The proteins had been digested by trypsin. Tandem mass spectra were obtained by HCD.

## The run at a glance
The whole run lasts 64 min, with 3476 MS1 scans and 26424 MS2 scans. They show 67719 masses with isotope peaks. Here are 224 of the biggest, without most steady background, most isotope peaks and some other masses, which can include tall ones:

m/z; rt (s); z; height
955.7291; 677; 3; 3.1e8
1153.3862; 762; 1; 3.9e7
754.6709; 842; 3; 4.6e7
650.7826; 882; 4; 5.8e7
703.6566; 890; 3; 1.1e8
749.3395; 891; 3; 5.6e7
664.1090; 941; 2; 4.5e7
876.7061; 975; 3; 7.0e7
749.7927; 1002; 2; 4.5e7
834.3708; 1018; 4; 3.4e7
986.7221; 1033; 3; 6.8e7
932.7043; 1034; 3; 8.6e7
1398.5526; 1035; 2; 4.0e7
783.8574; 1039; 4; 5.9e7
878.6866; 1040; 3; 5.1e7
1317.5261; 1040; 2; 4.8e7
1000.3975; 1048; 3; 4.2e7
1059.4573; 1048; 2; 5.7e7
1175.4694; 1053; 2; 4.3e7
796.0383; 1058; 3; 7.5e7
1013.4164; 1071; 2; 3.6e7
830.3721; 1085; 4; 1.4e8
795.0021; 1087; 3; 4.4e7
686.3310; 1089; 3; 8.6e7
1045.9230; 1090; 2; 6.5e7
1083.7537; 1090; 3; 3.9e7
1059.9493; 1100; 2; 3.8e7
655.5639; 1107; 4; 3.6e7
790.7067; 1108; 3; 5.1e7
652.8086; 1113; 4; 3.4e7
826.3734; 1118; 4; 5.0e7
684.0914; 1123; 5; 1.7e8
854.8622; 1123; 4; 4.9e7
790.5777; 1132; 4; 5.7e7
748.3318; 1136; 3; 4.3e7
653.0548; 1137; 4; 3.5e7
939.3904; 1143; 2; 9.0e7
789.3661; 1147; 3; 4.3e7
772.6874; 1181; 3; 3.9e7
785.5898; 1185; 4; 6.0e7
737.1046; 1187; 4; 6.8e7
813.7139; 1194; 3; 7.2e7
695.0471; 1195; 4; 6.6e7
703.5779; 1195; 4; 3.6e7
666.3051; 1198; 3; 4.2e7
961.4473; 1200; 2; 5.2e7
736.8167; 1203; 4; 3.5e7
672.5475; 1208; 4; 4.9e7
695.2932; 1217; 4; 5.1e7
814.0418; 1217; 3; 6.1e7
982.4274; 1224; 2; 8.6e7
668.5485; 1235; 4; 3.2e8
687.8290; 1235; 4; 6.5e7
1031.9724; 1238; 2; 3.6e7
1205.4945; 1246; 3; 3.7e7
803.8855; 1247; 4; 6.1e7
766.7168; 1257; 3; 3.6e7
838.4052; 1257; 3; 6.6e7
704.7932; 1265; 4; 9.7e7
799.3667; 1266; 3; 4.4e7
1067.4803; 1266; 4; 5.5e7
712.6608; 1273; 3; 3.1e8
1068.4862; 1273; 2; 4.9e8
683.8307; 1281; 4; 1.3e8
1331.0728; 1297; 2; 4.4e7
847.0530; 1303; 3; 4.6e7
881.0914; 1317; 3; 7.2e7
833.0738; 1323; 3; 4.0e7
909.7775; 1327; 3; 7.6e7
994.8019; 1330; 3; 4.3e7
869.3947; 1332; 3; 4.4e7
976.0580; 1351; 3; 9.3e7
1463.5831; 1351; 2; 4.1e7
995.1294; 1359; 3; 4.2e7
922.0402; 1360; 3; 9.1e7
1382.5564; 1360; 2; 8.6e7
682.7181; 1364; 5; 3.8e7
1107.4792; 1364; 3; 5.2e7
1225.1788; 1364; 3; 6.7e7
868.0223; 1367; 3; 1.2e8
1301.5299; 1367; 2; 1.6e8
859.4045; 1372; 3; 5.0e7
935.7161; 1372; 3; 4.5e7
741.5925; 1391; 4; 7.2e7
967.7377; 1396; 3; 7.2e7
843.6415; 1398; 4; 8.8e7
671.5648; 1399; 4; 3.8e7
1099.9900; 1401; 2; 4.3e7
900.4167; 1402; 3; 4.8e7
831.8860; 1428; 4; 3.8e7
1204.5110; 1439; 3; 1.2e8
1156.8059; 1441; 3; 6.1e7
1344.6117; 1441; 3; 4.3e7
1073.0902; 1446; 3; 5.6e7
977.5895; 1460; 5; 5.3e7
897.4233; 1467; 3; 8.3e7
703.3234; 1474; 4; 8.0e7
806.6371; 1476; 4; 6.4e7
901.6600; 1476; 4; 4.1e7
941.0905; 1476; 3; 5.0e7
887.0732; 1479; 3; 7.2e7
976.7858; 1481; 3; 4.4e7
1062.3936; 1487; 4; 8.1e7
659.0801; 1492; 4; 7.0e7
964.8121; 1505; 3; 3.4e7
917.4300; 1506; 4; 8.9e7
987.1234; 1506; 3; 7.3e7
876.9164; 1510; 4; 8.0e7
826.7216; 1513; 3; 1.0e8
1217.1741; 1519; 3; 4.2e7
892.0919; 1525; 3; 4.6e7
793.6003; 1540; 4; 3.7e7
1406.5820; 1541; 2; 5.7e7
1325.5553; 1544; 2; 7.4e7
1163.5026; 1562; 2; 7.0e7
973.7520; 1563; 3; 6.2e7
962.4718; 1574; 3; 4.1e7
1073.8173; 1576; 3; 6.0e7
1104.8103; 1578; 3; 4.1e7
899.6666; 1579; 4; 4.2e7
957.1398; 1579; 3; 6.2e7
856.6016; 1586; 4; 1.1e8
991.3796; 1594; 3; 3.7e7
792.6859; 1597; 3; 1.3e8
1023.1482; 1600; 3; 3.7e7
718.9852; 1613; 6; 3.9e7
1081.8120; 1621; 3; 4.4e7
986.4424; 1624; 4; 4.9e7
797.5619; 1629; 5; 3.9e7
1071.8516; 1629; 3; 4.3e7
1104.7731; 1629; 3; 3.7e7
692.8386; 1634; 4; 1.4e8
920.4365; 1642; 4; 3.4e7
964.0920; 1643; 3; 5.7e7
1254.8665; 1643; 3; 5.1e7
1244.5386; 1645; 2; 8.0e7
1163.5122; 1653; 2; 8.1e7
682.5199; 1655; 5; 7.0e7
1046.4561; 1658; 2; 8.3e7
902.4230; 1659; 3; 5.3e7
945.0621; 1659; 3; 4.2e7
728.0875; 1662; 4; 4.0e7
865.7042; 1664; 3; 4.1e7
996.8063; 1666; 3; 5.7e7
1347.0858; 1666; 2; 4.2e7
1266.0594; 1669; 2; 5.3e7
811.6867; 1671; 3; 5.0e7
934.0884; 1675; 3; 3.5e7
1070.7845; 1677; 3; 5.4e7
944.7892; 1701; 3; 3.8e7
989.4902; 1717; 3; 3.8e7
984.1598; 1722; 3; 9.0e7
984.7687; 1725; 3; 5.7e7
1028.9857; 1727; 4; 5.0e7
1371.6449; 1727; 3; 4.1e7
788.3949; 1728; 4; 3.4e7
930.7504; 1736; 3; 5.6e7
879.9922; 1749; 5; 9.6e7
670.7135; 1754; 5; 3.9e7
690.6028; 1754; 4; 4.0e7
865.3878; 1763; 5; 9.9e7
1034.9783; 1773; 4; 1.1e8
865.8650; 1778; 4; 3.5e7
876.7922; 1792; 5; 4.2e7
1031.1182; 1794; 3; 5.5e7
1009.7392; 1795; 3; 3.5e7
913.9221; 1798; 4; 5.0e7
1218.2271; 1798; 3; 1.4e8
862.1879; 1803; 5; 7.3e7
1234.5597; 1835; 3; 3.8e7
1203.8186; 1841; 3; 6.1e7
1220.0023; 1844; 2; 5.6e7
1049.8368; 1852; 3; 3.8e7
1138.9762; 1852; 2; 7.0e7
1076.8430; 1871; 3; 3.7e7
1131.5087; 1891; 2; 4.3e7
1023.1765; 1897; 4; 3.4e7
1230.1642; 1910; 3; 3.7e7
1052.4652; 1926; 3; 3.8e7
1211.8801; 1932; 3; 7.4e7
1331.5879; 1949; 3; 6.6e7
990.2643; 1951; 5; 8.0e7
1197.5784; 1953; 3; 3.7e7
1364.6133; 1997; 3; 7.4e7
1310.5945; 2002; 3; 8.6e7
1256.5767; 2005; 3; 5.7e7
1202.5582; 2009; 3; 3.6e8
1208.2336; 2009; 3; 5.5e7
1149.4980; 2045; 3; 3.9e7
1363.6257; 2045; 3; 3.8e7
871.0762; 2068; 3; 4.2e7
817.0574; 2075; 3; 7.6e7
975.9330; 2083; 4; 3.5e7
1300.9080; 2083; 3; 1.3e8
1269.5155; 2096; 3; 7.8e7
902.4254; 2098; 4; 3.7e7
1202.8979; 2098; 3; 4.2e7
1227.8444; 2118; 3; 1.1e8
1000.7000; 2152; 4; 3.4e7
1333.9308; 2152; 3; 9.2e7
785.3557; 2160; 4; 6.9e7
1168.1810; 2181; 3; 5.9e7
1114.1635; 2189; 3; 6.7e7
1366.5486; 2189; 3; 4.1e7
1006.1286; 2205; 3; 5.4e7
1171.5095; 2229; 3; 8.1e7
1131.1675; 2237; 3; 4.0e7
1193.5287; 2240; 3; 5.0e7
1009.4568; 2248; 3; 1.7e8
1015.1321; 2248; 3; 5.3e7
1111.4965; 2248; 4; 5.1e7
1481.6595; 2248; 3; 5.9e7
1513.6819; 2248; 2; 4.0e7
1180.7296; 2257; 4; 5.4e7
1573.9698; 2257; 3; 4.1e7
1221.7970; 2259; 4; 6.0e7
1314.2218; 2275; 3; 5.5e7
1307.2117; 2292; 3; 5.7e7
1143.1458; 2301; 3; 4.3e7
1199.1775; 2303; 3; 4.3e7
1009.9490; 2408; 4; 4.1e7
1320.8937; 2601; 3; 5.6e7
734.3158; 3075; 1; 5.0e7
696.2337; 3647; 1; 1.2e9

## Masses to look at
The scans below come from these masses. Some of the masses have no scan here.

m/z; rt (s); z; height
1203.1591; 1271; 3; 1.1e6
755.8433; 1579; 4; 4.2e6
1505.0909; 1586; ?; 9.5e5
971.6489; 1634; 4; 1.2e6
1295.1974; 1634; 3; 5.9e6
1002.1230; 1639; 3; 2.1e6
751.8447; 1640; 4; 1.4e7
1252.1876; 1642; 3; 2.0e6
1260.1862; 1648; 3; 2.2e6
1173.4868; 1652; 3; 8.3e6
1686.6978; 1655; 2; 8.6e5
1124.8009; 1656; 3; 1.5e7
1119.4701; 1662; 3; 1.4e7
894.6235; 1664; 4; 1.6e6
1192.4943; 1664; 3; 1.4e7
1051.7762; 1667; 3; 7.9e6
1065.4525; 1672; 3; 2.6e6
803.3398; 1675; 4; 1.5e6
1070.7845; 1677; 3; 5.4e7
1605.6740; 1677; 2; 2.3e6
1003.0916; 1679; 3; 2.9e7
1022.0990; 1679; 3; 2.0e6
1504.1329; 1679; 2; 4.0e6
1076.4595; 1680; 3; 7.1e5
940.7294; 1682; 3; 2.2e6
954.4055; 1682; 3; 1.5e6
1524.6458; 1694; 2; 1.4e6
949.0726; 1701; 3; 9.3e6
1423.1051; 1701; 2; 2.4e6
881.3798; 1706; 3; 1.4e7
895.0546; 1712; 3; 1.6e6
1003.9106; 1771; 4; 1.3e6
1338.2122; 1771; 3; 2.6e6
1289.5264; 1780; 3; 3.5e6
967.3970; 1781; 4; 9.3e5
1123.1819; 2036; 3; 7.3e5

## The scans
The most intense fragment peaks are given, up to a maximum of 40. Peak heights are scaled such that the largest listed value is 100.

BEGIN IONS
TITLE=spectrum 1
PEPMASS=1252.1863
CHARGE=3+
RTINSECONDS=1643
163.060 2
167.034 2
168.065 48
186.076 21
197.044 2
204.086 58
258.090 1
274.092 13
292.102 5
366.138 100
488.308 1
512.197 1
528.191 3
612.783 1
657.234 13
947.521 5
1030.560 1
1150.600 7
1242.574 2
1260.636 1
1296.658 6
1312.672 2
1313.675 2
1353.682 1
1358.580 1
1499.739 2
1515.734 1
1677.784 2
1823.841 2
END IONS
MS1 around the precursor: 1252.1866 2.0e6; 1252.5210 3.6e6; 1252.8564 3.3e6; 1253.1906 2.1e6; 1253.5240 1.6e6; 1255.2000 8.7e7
Proposed peptide: no peptide assigned

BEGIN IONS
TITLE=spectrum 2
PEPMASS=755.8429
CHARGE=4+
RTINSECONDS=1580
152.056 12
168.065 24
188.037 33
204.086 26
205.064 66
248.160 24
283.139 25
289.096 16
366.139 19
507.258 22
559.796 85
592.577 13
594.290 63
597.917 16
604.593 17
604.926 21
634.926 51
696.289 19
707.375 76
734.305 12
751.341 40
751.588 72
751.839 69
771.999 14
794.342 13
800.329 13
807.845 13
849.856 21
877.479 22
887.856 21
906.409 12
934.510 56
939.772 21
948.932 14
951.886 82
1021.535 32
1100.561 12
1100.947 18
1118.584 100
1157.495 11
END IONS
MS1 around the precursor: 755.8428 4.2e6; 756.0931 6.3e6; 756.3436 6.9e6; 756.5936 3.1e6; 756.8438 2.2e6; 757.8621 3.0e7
Proposed peptide: GM(+15.99)VC(+57.02)QEHSC(+57.02)KPGQVC(+57.02)QPSGGILSC(+57.02)VTK
Certainty: 99%
Annotated peaks: 1118.584 is y11, 559.796 is y11²⁺, 951.886 is b16²⁺, 707.375 is y6, 751.588 is prec-NH3⁴⁺, 751.839 is prec-NH3⁴⁺ iso1, 205.064 is b2, 594.290 is y5, 934.510 is y9, 634.926 is b16³⁺, 751.341 is prec-H2O⁴⁺, 1021.535 is y10, 283.139 is internal PGQ, 248.160 is y2, 507.258 is y4, 877.479 is y8, 887.856 is b15²⁺, 696.289 is b18³⁺, 1100.947 is b20²⁺, 289.096 is internal C(+57.02)Q, 771.999 is b21³⁺, 807.845 is b14²⁺, 734.305 is b20³⁺, 906.409 is y24³⁺, 1157.495 is b21²⁺

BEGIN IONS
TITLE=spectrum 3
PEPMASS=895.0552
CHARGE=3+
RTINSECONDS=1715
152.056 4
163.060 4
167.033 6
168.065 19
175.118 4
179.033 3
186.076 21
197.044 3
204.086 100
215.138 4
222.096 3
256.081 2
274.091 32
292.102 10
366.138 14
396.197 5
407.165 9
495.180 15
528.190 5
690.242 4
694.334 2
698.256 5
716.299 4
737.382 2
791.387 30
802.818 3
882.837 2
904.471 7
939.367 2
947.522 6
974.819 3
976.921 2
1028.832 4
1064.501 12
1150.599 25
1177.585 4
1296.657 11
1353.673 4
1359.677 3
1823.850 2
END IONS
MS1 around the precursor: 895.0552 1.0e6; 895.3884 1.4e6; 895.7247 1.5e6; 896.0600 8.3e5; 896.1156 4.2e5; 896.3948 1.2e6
Proposed peptide: unassigned

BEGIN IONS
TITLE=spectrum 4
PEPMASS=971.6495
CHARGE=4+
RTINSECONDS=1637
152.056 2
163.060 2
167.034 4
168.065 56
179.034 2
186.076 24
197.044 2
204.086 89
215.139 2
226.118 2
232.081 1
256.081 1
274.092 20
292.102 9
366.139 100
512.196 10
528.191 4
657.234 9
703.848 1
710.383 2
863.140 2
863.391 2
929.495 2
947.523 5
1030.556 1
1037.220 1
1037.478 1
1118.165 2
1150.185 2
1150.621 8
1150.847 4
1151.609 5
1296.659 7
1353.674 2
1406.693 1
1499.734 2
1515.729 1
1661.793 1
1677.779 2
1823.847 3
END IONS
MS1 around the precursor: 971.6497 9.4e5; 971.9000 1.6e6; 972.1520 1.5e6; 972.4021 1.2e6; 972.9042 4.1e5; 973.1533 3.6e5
Proposed peptide: unassigned

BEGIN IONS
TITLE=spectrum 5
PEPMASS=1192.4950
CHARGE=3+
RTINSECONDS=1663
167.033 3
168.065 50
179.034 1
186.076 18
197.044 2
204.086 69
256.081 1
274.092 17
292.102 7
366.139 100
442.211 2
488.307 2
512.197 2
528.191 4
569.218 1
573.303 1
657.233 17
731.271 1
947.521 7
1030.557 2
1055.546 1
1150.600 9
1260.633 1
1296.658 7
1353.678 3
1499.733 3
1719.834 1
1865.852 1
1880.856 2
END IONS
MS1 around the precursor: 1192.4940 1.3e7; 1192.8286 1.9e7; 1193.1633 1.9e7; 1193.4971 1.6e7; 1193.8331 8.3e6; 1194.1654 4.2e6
Proposed peptide: N(+2627.95)MTLLVEK
Certainty: 90%
Annotated peaks: 366.139 is ox HexHexNAc, 204.086 is ox HexNAc, 168.065 is ox HexNAc-2H2O, 186.076 is ox HexNAc-H2O, 274.092 is ox NeuAc-H2O, 657.233 is ox HexHexNAcNeuAc, 1150.600 is Y1, 1296.658 is Y1+Fuc, 947.521 is Y0, 292.102 is ox NeuAc, 528.191 is ox Hex2HexNAc, 1353.678 is Y2, 1499.733 is Y2+Fuc, 442.211 is b4-H2O, 488.307 is y4, 512.197 is ox HexHexNAcFuc, 573.303 is b5

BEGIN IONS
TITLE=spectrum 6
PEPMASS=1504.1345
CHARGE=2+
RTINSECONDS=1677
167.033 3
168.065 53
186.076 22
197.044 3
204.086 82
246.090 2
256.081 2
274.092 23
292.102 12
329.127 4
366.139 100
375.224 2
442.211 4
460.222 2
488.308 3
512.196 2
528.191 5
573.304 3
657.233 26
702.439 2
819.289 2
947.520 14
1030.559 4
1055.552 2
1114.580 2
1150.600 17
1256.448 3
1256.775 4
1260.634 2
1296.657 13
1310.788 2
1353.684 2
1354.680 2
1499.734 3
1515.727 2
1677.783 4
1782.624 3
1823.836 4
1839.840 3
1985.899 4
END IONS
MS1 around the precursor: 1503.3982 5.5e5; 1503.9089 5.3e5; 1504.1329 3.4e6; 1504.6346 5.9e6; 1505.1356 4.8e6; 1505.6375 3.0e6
Proposed peptide: N(+2059.73)MTLLVEK
Certainty: 90%
Annotated peaks: 366.139 is ox HexHexNAc, 204.086 is ox HexNAc, 168.065 is ox HexNAc-2H2O, 657.233 is ox HexHexNAcNeuAc, 274.092 is ox NeuAc-H2O, 186.076 is ox HexNAc-H2O, 1150.600 is Y1, 947.520 is Y0, 1296.657 is Y1+Fuc, 292.102 is ox NeuAc, 528.191 is ox Hex2HexNAc, 329.127 is b3-H2O, 442.211 is b4-H2O, 1677.783 is Y4, 1839.840 is Y5, 488.308 is y4, 1499.734 is Y2+Fuc, 573.304 is b5, 1354.680 is Y2 iso1, 1353.684 is Y2, 246.090 is b2, 375.224 is y3, 512.196 is ox HexHexNAcFuc, 1515.727 is Y3, 702.439 is y6, 460.222 is b4

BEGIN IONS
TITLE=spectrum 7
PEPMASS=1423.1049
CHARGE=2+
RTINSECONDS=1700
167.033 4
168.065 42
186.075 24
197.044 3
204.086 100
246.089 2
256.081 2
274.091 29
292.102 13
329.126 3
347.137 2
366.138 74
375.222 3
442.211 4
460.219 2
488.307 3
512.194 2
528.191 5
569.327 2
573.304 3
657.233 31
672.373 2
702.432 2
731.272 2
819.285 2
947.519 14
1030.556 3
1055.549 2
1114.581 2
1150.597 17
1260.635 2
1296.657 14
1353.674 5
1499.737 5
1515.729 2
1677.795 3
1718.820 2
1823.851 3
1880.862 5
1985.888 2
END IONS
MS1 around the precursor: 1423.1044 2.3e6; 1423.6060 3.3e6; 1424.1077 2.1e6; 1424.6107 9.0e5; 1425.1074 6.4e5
Proposed peptide: N(+1897.68)MTLLVEK
Certainty: 90%
Annotated peaks: 204.086 is ox HexNAc, 366.138 is ox HexHexNAc, 168.065 is ox HexNAc-2H2O, 657.233 is ox HexHexNAcNeuAc, 274.091 is ox NeuAc-H2O, 186.075 is ox HexNAc-H2O, 1150.597 is Y1, 947.519 is Y0, 1296.657 is Y1+Fuc, 292.102 is ox NeuAc, 1353.674 is Y2, 1499.737 is Y2+Fuc, 528.191 is ox Hex2HexNAc, 442.211 is b4-H2O, 573.304 is b5, 329.126 is b3-H2O, 488.307 is y4, 375.222 is y3, 1677.795 is Y4, 512.194 is ox HexHexNAcFuc, 702.432 is y6, 246.089 is b2, 460.219 is b4, 1515.729 is Y3, 672.373 is b6, 347.137 is b3

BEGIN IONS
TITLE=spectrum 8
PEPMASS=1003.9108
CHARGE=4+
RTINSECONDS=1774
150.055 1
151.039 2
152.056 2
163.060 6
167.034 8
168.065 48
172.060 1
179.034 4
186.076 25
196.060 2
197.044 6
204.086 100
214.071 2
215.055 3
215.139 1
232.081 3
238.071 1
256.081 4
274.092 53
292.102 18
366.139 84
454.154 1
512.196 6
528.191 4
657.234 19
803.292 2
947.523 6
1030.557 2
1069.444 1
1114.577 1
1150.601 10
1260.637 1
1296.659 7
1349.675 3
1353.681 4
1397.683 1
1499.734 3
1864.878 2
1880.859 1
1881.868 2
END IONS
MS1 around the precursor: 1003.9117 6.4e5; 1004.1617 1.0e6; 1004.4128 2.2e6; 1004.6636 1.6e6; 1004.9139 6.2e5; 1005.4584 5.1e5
Proposed peptide: no confident match

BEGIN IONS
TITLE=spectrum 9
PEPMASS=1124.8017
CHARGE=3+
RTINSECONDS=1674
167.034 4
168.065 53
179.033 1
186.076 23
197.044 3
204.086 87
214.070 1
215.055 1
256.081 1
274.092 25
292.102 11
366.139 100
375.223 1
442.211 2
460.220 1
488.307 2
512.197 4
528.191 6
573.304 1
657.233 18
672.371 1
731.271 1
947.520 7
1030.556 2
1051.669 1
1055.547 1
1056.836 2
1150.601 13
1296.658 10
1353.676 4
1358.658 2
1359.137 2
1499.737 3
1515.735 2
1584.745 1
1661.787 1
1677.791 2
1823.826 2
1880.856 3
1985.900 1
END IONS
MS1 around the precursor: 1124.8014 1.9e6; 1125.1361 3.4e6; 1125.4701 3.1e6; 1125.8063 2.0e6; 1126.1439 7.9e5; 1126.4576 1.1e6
Proposed peptide: N(+2424.87)MTLLVEK
Certainty: 90%
Annotated peaks: 366.139 is ox HexHexNAc, 204.086 is ox HexNAc, 168.065 is ox HexNAc-2H2O, 274.092 is ox NeuAc-H2O, 186.076 is ox HexNAc-H2O, 657.233 is ox HexHexNAcNeuAc, 1150.601 is Y1, 292.102 is ox NeuAc, 1296.658 is Y1+Fuc, 947.520 is Y0, 528.191 is ox Hex2HexNAc, 512.197 is ox HexHexNAcFuc, 1353.676 is Y2, 1499.737 is Y2+Fuc, 1677.791 is Y4, 488.307 is y4, 442.211 is b4-H2O, 1515.735 is Y3, 573.304 is b5, 460.220 is b4, 375.223 is y3, 672.371 is b6

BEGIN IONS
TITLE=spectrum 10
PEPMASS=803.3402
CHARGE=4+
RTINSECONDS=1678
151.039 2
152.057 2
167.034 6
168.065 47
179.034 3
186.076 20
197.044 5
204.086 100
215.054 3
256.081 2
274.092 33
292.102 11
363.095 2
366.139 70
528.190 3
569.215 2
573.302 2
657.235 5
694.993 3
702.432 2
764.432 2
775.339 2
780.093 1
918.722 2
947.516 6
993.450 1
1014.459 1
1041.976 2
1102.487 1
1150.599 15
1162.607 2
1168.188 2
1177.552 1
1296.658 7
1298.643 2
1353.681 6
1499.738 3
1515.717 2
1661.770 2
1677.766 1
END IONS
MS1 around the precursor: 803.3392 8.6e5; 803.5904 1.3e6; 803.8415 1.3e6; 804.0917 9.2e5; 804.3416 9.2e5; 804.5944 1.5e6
Proposed peptide: N(+2262.81)MTLLVEK
Certainty: 90%
Annotated peaks: 204.086 is ox HexNAc, 366.139 is ox HexHexNAc, 168.065 is ox HexNAc-2H2O, 274.092 is ox NeuAc-H2O, 186.076 is ox HexNAc-H2O, 1150.599 is Y1, 292.102 is ox NeuAc, 1296.658 is Y1+Fuc, 1353.681 is Y2, 947.516 is Y0, 657.235 is ox HexHexNAcNeuAc, 1499.738 is Y2+Fuc, 528.190 is ox Hex2HexNAc, 1515.717 is Y3, 702.432 is y6, 573.302 is b5, 1677.766 is Y4

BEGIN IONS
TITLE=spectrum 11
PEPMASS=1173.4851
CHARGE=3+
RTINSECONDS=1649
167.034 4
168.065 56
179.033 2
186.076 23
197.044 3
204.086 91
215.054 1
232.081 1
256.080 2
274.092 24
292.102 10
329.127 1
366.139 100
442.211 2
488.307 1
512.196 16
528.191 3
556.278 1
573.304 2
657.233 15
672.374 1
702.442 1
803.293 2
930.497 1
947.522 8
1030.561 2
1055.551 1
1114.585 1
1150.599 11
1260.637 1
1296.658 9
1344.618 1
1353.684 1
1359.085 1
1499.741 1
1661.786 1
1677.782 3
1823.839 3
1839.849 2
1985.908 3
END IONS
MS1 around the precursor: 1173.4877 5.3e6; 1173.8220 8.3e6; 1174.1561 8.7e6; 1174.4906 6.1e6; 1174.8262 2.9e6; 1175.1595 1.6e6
Proposed peptide: NMTLLVEK, glycosylated (about 2571 Da of glycan, composition uncertain)
Certainty: 90%
Annotated peaks: 366.139 is ox HexHexNAc, 204.086 is ox HexNAc, 168.065 is ox HexNAc-2H2O, 274.092 is ox NeuAc-H2O, 186.076 is ox HexNAc-H2O, 512.196 is ox HexHexNAcFuc, 657.233 is ox HexHexNAcNeuAc, 1150.599 is Y1, 292.102 is ox NeuAc, 1296.658 is Y1+Fuc, 947.522 is Y0, 528.191 is ox Hex2HexNAc, 1677.782 is Y4, 442.211 is b4-H2O, 573.304 is b5, 1839.849 is Y5, 488.307 is y4, 556.278 is b5-NH3, 1353.684 is Y2, 1499.741 is Y2+Fuc, 329.127 is b3-H2O, 702.442 is y6, 672.374 is b6

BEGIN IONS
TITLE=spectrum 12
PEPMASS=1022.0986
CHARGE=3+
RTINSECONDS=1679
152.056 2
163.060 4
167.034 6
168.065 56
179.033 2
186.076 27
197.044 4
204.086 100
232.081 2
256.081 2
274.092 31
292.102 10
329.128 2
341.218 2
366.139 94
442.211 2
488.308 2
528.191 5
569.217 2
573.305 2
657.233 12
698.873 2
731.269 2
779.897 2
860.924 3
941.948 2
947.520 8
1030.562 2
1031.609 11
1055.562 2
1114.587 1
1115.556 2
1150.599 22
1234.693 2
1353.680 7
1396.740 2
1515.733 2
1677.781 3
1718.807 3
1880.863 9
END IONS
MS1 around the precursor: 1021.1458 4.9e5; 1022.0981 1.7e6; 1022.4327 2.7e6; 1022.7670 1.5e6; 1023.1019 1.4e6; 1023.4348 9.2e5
Proposed peptide: N(+2116.76)MTLLVEK
Certainty: 90%
Annotated peaks: 204.086 is ox HexNAc, 366.139 is ox HexHexNAc, 168.065 is ox HexNAc-2H2O, 274.092 is ox NeuAc-H2O, 186.076 is ox HexNAc-H2O, 1150.599 is Y1, 657.233 is ox HexHexNAcNeuAc, 292.102 is ox NeuAc, 947.520 is Y0, 1353.680 is Y2, 528.191 is ox Hex2HexNAc, 1677.781 is Y4, 1515.733 is Y3, 442.211 is b4-H2O, 329.128 is b3-H2O, 488.308 is y4, 573.305 is b5

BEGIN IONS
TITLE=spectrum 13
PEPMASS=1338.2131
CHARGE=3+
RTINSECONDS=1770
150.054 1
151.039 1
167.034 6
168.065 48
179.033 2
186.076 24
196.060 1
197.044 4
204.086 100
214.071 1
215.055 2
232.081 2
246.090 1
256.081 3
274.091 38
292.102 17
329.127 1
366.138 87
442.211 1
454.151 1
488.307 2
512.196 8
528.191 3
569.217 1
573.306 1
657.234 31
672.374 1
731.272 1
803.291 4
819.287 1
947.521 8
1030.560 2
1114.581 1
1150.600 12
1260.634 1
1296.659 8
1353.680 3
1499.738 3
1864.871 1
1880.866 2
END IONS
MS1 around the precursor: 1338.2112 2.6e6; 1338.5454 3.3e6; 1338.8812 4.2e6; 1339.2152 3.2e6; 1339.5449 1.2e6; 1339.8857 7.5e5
Proposed peptide: NMTLLVEK carrying about 3065 Da of N-glycan of unsettled composition
Certainty: 90%
Annotated peaks: 204.086 is ox HexNAc, 366.138 is ox HexHexNAc, 168.065 is ox HexNAc-2H2O, 274.091 is ox NeuAc-H2O, 657.234 is ox HexHexNAcNeuAc, 186.076 is ox HexNAc-H2O, 292.102 is ox NeuAc, 1150.600 is Y1, 1296.659 is Y1+Fuc, 947.521 is Y0, 512.196 is ox HexHexNAcFuc, 1353.680 is Y2, 528.191 is ox Hex2HexNAc, 1499.738 is Y2+Fuc, 488.307 is y4, 442.211 is b4-H2O, 573.306 is b5, 329.127 is b3-H2O, 672.374 is b6, 246.090 is b2

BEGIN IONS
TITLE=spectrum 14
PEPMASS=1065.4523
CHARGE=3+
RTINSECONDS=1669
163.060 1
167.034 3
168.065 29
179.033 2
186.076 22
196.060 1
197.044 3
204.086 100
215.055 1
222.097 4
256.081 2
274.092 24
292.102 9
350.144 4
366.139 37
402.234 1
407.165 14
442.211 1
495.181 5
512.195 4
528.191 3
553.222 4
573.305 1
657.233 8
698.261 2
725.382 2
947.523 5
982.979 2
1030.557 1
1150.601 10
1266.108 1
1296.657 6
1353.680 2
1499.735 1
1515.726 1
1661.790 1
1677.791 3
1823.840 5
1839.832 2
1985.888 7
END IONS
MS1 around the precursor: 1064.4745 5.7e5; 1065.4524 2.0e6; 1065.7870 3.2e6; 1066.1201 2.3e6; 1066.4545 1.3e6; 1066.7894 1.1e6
Proposed peptide: unassigned

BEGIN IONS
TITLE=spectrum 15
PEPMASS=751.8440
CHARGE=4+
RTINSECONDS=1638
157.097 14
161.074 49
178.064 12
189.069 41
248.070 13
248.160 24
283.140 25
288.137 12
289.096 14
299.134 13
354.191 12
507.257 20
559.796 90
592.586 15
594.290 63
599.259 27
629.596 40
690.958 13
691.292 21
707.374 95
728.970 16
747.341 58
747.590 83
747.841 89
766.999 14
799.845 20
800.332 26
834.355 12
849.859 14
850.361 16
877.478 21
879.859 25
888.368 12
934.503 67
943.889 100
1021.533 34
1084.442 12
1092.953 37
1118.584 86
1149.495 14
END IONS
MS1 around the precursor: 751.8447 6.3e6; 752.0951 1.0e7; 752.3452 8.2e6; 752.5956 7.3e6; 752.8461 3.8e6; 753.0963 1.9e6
Against scan 2, this peptide measures about 16.00 Da lighter. Shared peaks include scan 2's y4, y5, y6, y8, y9, y10, y11 and y11²⁺. Shifted by that mass, divided by the ion's charge: that scan's b2 to 189.069, b14²⁺ to 799.845, b15²⁺ to 879.859, b16²⁺ to 943.889, b16³⁺ to 629.596.
Proposed peptide: GMVC(+57.02)QEHSC(+57.02)KPGQVC(+57.02)QPSGGILSC(+57.02)VTK
Certainty: 99%
Annotated peaks: 943.889 is b16²⁺, 707.374 is y6, 559.796 is y11²⁺, 747.841 is prec-NH3⁴⁺ iso1, 1118.584 is y11, 747.590 is prec-NH3⁴⁺, 934.503 is y9, 594.290 is y5, 747.341 is prec-H2O⁴⁺, 161.074 is a2, 189.069 is b2, 629.596 is b16³⁺, 1092.953 is b20²⁺, 1021.533 is y10, 283.140 is internal PGQ, 879.859 is b15²⁺, 248.160 is y2, 877.478 is y8, 691.292 is b18³⁺ iso1, 507.257 is y4, 799.845 is b14²⁺, 728.970 is b20³⁺, 1149.495 is b21²⁺, 289.096 is internal C(+57.02)Q, 248.070 is internal SC(+57.02), 690.958 is b18³⁺, 299.134 is internal PSGG, 288.137 is b3, 1084.442 is b20-NH3²⁺, 354.191 is y6²⁺

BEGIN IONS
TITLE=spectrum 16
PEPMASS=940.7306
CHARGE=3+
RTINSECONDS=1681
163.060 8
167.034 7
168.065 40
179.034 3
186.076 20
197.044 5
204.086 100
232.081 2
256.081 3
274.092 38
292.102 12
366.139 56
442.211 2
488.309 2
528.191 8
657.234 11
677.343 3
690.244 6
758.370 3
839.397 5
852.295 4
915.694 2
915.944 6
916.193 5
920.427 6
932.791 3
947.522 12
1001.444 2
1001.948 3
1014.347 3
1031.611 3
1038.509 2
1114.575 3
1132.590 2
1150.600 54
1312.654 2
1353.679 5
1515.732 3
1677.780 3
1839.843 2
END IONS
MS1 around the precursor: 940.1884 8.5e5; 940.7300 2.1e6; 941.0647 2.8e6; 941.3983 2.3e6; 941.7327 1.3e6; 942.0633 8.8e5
Proposed peptide: no reliable match

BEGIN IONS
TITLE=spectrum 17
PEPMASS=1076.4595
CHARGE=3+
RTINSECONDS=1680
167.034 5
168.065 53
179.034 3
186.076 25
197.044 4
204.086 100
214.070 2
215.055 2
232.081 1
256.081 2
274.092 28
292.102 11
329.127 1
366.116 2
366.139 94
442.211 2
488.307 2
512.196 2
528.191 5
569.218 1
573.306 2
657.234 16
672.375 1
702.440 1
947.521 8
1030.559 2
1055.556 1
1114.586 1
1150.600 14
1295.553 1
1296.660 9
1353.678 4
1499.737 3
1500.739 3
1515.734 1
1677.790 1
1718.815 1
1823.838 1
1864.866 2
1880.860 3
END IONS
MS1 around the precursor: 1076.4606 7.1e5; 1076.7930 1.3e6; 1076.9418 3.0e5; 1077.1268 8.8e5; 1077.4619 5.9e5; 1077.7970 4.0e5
Proposed peptide: NMTLLVEK plus an N-glycan near 2280 Da; its composition is open
Certainty: 90%
Annotated peaks: 204.086 is ox HexNAc, 366.139 is ox HexHexNAc, 168.065 is ox HexNAc-2H2O, 186.076 is ox HexNAc-H2O, 1150.600 is Y1, 1296.660 is Y1+Fuc, 947.521 is Y0, 528.191 is ox Hex2HexNAc, 1353.678 is Y2, 1500.739 is Y2+Fuc iso1, 1499.737 is Y2+Fuc, 512.196 is ox HexHexNAcFuc, 442.211 is b4-H2O, 573.306 is b5, 488.307 is y4, 329.127 is b3-H2O, 1515.734 is Y3, 1677.790 is Y4, 702.440 is y6, 672.375 is b6

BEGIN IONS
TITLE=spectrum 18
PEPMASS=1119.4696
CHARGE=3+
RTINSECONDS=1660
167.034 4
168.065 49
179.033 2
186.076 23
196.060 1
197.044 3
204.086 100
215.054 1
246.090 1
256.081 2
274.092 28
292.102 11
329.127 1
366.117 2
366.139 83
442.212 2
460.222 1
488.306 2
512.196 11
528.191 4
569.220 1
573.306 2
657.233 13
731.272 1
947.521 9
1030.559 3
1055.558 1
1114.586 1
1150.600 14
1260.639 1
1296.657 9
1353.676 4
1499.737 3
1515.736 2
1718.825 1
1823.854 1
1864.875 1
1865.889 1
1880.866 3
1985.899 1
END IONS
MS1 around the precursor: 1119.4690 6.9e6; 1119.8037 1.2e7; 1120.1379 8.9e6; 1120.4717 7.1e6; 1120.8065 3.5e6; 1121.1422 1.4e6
Proposed peptide: NMTLLVEK plus an N-glycan near 2409 Da; its composition is open
Certainty: 90%
Annotated peaks: 204.086 is ox HexNAc, 366.139 is ox HexHexNAc, 168.065 is ox HexNAc-2H2O, 274.092 is ox NeuAc-H2O, 186.076 is ox HexNAc-H2O, 1150.600 is Y1, 657.233 is ox HexHexNAcNeuAc, 512.196 is ox HexHexNAcFuc, 292.102 is ox NeuAc, 1296.657 is Y1+Fuc, 947.521 is Y0, 1353.676 is Y2, 528.191 is ox Hex2HexNAc, 1499.737 is Y2+Fuc, 488.306 is y4, 573.306 is b5, 442.212 is b4-H2O, 1515.736 is Y3, 329.127 is b3-H2O, 246.090 is b2, 460.222 is b4

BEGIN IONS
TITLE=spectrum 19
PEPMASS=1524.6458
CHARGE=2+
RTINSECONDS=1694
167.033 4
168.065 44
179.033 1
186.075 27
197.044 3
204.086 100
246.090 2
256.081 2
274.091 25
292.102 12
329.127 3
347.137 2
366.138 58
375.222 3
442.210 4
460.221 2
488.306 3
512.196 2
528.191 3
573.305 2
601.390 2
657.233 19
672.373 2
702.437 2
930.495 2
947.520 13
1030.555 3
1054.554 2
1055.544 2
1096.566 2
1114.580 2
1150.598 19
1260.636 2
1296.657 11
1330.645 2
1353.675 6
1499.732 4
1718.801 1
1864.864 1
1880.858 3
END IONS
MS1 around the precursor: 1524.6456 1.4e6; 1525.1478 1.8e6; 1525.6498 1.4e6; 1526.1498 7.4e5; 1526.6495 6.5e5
Proposed peptide: N(+2100.76)MTLLVEK
Certainty: 90%
Annotated peaks: 204.086 is ox HexNAc, 366.138 is ox HexHexNAc, 168.065 is ox HexNAc-2H2O, 186.075 is ox HexNAc-H2O, 274.091 is ox NeuAc-H2O, 657.233 is ox HexHexNAcNeuAc, 1150.598 is Y1, 947.520 is Y0, 292.102 is ox NeuAc, 1296.657 is Y1+Fuc, 1353.675 is Y2, 1499.732 is Y2+Fuc, 442.210 is b4-H2O, 329.127 is b3-H2O, 528.191 is ox Hex2HexNAc, 488.306 is y4, 375.222 is y3, 672.373 is b6, 573.305 is b5, 246.090 is b2, 460.221 is b4, 512.196 is ox HexHexNAcFuc, 601.390 is y5, 702.437 is y6, 347.137 is b3

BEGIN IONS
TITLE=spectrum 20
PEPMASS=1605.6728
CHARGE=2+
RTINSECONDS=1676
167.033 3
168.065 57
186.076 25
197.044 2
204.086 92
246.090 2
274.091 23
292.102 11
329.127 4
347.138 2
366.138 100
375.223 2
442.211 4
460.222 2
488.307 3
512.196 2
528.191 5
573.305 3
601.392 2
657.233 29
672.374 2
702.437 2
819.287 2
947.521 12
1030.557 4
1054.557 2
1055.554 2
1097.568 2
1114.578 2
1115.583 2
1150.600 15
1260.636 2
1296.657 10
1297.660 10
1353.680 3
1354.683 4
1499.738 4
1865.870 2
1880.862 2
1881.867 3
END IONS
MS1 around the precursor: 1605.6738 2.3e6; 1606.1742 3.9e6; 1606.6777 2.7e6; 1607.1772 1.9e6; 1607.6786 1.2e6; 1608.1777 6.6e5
Proposed peptide: N(+2262.81)MTLLVEK
Certainty: 90%
Annotated peaks: 366.138 is ox HexHexNAc, 204.086 is ox HexNAc, 168.065 is ox HexNAc-2H2O, 657.233 is ox HexHexNAcNeuAc, 186.076 is ox HexNAc-H2O, 274.091 is ox NeuAc-H2O, 1150.600 is Y1, 947.521 is Y0, 292.102 is ox NeuAc, 1297.660 is Y1+Fuc iso1, 1296.657 is Y1+Fuc, 528.191 is ox Hex2HexNAc, 1354.683 is Y2 iso1, 1499.738 is Y2+Fuc, 442.211 is b4-H2O, 329.127 is b3-H2O, 1353.680 is Y2, 488.307 is y4, 573.305 is b5, 246.090 is b2, 375.223 is y3, 672.374 is b6, 702.437 is y6, 347.138 is b3, 460.222 is b4, 512.196 is ox HexHexNAcFuc, 601.392 is y5

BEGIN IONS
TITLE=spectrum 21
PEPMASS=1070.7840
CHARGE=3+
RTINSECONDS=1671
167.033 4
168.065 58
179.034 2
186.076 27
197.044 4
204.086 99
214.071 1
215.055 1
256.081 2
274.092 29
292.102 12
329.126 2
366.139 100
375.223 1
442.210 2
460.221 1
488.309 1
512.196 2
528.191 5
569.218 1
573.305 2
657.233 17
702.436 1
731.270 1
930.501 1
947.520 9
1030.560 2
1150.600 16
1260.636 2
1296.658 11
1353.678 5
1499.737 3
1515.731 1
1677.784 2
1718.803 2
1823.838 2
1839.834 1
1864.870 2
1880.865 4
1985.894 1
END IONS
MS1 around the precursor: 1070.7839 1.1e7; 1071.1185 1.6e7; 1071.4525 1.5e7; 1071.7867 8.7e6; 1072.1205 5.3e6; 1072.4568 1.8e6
Proposed peptide: N(+2262.81)MTLLVEK
Certainty: 90%
Annotated peaks: 366.139 is ox HexHexNAc, 204.086 is ox HexNAc, 168.065 is ox HexNAc-2H2O, 274.092 is ox NeuAc-H2O, 186.076 is ox HexNAc-H2O, 657.233 is ox HexHexNAcNeuAc, 1150.600 is Y1, 292.102 is ox NeuAc, 1296.658 is Y1+Fuc, 947.520 is Y0, 528.191 is ox Hex2HexNAc, 1353.678 is Y2, 1499.737 is Y2+Fuc, 512.196 is ox HexHexNAcFuc, 442.210 is b4-H2O, 573.305 is b5, 1677.784 is Y4, 329.126 is b3-H2O, 488.309 is y4, 1515.731 is Y3, 1839.834 is Y5, 460.221 is b4, 702.436 is y6, 375.223 is y3

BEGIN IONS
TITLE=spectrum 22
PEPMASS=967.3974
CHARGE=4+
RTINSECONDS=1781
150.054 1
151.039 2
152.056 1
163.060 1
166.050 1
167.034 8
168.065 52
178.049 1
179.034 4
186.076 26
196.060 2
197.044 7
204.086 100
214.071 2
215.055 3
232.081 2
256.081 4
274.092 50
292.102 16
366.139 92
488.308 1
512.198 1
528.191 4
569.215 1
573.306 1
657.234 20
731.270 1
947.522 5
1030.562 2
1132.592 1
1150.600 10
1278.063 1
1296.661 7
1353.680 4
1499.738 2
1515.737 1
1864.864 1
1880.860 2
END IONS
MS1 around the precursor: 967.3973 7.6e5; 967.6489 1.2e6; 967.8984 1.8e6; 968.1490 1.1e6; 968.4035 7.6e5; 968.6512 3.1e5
Proposed peptide: N(+2919.04)MTLLVEK
Certainty: 90%
Annotated peaks: 204.086 is ox HexNAc, 366.139 is ox HexHexNAc, 168.065 is ox HexNAc-2H2O, 274.092 is ox NeuAc-H2O, 186.076 is ox HexNAc-H2O, 657.234 is ox HexHexNAcNeuAc, 292.102 is ox NeuAc, 1150.600 is Y1, 1296.661 is Y1+Fuc, 947.522 is Y0, 528.191 is ox Hex2HexNAc, 1353.680 is Y2, 1499.738 is Y2+Fuc, 512.198 is ox HexHexNAcFuc, 488.308 is y4, 1515.737 is Y3, 573.306 is b5

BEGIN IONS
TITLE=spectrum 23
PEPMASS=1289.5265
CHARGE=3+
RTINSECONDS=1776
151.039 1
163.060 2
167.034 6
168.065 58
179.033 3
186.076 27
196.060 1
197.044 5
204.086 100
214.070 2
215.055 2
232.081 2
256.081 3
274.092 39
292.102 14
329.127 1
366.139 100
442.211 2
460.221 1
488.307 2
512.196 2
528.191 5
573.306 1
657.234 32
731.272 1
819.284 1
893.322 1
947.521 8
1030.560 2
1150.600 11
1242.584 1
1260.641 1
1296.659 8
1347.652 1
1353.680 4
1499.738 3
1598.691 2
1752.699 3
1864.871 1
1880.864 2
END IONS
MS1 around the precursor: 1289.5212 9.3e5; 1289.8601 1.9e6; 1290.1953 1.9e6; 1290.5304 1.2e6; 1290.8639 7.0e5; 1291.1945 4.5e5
Proposed peptide: N(+2919.04)MTLLVEK
Certainty: 90%
Annotated peaks: 204.086 is ox HexNAc, 366.139 is ox HexHexNAc, 168.065 is ox HexNAc-2H2O, 274.092 is ox NeuAc-H2O, 657.234 is ox HexHexNAcNeuAc, 186.076 is ox HexNAc-H2O, 292.102 is ox NeuAc, 1150.600 is Y1, 1296.659 is Y1+Fuc, 947.521 is Y0, 528.191 is ox Hex2HexNAc, 1353.680 is Y2, 1499.738 is Y2+Fuc, 512.196 is ox HexHexNAcFuc, 442.211 is b4-H2O, 488.307 is y4, 573.306 is b5, 329.127 is b3-H2O, 460.221 is b4

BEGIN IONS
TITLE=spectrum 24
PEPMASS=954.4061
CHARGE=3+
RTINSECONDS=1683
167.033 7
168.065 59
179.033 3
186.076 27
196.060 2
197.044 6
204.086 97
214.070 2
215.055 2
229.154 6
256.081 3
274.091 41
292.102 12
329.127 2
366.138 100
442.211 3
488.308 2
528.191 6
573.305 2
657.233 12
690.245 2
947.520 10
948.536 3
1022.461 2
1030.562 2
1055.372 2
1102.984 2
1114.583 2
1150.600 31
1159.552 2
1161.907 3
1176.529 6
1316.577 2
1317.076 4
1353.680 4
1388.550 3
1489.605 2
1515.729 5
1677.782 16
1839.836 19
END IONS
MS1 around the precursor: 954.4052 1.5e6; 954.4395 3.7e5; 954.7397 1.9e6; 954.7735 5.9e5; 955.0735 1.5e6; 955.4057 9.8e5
Proposed peptide: N(+1913.68)MTLLVEK
Certainty: 90%
Annotated peaks: 366.138 is ox HexHexNAc, 204.086 is ox HexNAc, 168.065 is ox HexNAc-2H2O, 274.091 is ox NeuAc-H2O, 1150.600 is Y1, 186.076 is ox HexNAc-H2O, 1839.836 is Y5, 1677.782 is Y4, 657.233 is ox HexHexNAcNeuAc, 292.102 is ox NeuAc, 947.520 is Y0, 528.191 is ox Hex2HexNAc, 1515.729 is Y3, 1353.680 is Y2, 442.211 is b4-H2O, 329.127 is b3-H2O, 573.305 is b5, 488.308 is y4

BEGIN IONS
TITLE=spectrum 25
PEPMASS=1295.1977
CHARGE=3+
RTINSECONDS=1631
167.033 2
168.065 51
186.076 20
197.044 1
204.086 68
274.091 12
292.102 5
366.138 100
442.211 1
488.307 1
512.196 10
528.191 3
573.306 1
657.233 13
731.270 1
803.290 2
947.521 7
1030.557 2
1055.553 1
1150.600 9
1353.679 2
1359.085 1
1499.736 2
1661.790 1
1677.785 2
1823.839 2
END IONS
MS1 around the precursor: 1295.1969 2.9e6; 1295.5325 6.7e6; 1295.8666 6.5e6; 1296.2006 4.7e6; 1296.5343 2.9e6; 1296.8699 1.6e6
Proposed peptide: NMTLLVEK plus an N-glycan near 2936 Da; its composition is open
Certainty: 90%
Annotated peaks: 366.138 is ox HexHexNAc, 204.086 is ox HexNAc, 168.065 is ox HexNAc-2H2O, 186.076 is ox HexNAc-H2O, 657.233 is ox HexHexNAcNeuAc, 274.091 is ox NeuAc-H2O, 512.196 is ox HexHexNAcFuc, 1150.600 is Y1, 947.521 is Y0, 292.102 is ox NeuAc, 528.191 is ox Hex2HexNAc, 1677.785 is Y4, 1499.736 is Y2+Fuc, 1353.679 is Y2, 573.306 is b5, 442.211 is b4-H2O, 488.307 is y4

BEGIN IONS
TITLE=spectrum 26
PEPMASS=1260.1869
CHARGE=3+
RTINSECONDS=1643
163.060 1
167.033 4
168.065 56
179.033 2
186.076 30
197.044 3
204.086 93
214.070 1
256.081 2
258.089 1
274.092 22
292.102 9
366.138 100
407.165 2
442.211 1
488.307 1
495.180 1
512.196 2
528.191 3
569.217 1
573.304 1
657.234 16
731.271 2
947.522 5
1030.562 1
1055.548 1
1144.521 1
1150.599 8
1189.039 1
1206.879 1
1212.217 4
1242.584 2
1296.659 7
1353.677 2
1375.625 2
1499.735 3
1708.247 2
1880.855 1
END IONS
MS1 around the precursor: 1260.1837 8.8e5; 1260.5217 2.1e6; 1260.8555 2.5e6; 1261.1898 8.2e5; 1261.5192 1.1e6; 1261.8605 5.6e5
Proposed peptide: N(+2831.03)MTLLVEK
Certainty: 90%
Annotated peaks: 366.138 is ox HexHexNAc, 204.086 is ox HexNAc, 168.065 is ox HexNAc-2H2O, 186.076 is ox HexNAc-H2O, 274.092 is ox NeuAc-H2O, 657.234 is ox HexHexNAcNeuAc, 292.102 is ox NeuAc, 1150.599 is Y1, 1296.659 is Y1+Fuc, 947.522 is Y0, 528.191 is ox Hex2HexNAc, 1499.735 is Y2+Fuc, 1353.677 is Y2, 512.196 is ox HexHexNAcFuc, 442.211 is b4-H2O, 573.304 is b5, 488.307 is y4

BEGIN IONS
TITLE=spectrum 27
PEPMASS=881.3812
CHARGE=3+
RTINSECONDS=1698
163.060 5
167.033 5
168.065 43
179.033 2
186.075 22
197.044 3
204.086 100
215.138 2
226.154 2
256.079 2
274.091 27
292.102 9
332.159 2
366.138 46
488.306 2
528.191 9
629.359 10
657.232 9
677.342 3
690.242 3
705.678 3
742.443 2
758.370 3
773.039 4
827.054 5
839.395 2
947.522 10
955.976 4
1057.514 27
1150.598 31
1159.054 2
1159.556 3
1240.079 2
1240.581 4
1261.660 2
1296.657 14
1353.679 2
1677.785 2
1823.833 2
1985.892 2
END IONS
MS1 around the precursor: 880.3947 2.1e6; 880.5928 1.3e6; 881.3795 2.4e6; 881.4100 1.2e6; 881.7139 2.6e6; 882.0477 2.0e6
Proposed peptide: unknown

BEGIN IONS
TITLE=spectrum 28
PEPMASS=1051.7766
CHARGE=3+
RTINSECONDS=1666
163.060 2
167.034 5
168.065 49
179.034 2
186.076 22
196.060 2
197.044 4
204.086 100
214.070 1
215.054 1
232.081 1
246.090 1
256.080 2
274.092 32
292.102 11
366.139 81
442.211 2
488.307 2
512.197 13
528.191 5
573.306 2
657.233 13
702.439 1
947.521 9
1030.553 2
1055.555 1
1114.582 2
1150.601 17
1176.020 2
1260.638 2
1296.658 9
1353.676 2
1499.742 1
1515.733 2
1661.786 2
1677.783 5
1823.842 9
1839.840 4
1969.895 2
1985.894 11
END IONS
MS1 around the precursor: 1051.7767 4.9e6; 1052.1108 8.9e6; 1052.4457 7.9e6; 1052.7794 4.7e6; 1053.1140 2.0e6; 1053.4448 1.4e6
Proposed peptide: NMTLLVEK carrying about 2206 Da of N-glycan of unsettled composition
Certainty: 90%
Annotated peaks: 204.086 is ox HexNAc, 366.139 is ox HexHexNAc, 168.065 is ox HexNAc-2H2O, 274.092 is ox NeuAc-H2O, 186.076 is ox HexNAc-H2O, 1150.601 is Y1, 657.233 is ox HexHexNAcNeuAc, 512.197 is ox HexHexNAcFuc, 292.102 is ox NeuAc, 1296.658 is Y1+Fuc, 947.521 is Y0, 1677.783 is Y4, 528.191 is ox Hex2HexNAc, 1839.840 is Y5, 1515.733 is Y3, 1353.676 is Y2, 488.307 is y4, 573.306 is b5, 442.211 is b4-H2O, 1499.742 is Y2+Fuc, 246.090 is b2, 702.439 is y6

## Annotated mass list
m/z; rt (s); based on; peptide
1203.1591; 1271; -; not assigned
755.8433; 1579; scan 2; GM(+15.99)VC(+57.02)QEHSC(+57.02)KPGQVC(+57.02)QPSGGILSC(+57.02)VTK
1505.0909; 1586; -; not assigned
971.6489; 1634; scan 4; not assigned
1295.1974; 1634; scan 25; NMTLLVEK carrying about 2936 Da of N-glycan of unsettled composition
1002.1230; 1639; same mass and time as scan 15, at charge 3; GMVC(+57.02)QEHSC(+57.02)KPGQVC(+57.02)QPSGGILSC(+57.02)VTK
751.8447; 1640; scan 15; GMVC(+57.02)QEHSC(+57.02)KPGQVC(+57.02)QPSGGILSC(+57.02)VTK
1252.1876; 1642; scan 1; not assigned
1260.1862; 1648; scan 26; N(+2831.03)MTLLVEK
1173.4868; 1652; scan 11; NMTLLVEK, glycosylated (about 2571 Da of glycan, composition uncertain)
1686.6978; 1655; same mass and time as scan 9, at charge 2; N(+2424.87)MTLLVEK
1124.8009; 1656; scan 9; N(+2424.87)MTLLVEK
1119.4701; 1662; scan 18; NMTLLVEK carrying about 2409 Da of N-glycan of unsettled composition
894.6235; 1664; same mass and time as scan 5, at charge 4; N(+2627.95)MTLLVEK
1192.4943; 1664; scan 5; N(+2627.95)MTLLVEK
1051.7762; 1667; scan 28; NMTLLVEK with an N-glycan of about 2206 Da, composition not settled
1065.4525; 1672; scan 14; not assigned
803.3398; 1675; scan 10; N(+2262.81)MTLLVEK
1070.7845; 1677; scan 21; N(+2262.81)MTLLVEK
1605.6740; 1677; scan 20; N(+2262.81)MTLLVEK
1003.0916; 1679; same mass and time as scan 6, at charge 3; N(+2059.73)MTLLVEK
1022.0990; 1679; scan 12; N(+2116.76)MTLLVEK
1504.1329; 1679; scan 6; N(+2059.73)MTLLVEK
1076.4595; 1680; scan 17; NMTLLVEK with an N-glycan of about 2280 Da, composition not settled
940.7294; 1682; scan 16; not assigned
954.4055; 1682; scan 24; N(+1913.68)MTLLVEK
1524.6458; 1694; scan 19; N(+2100.76)MTLLVEK
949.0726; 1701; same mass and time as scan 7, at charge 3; N(+1897.68)MTLLVEK
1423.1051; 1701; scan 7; N(+1897.68)MTLLVEK
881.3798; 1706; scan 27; not assigned
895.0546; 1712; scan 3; not assigned
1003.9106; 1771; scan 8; not assigned
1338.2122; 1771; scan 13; NMTLLVEK with an N-glycan of about 3065 Da, composition not settled
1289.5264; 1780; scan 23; N(+2919.04)MTLLVEK
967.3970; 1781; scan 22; N(+2919.04)MTLLVEK
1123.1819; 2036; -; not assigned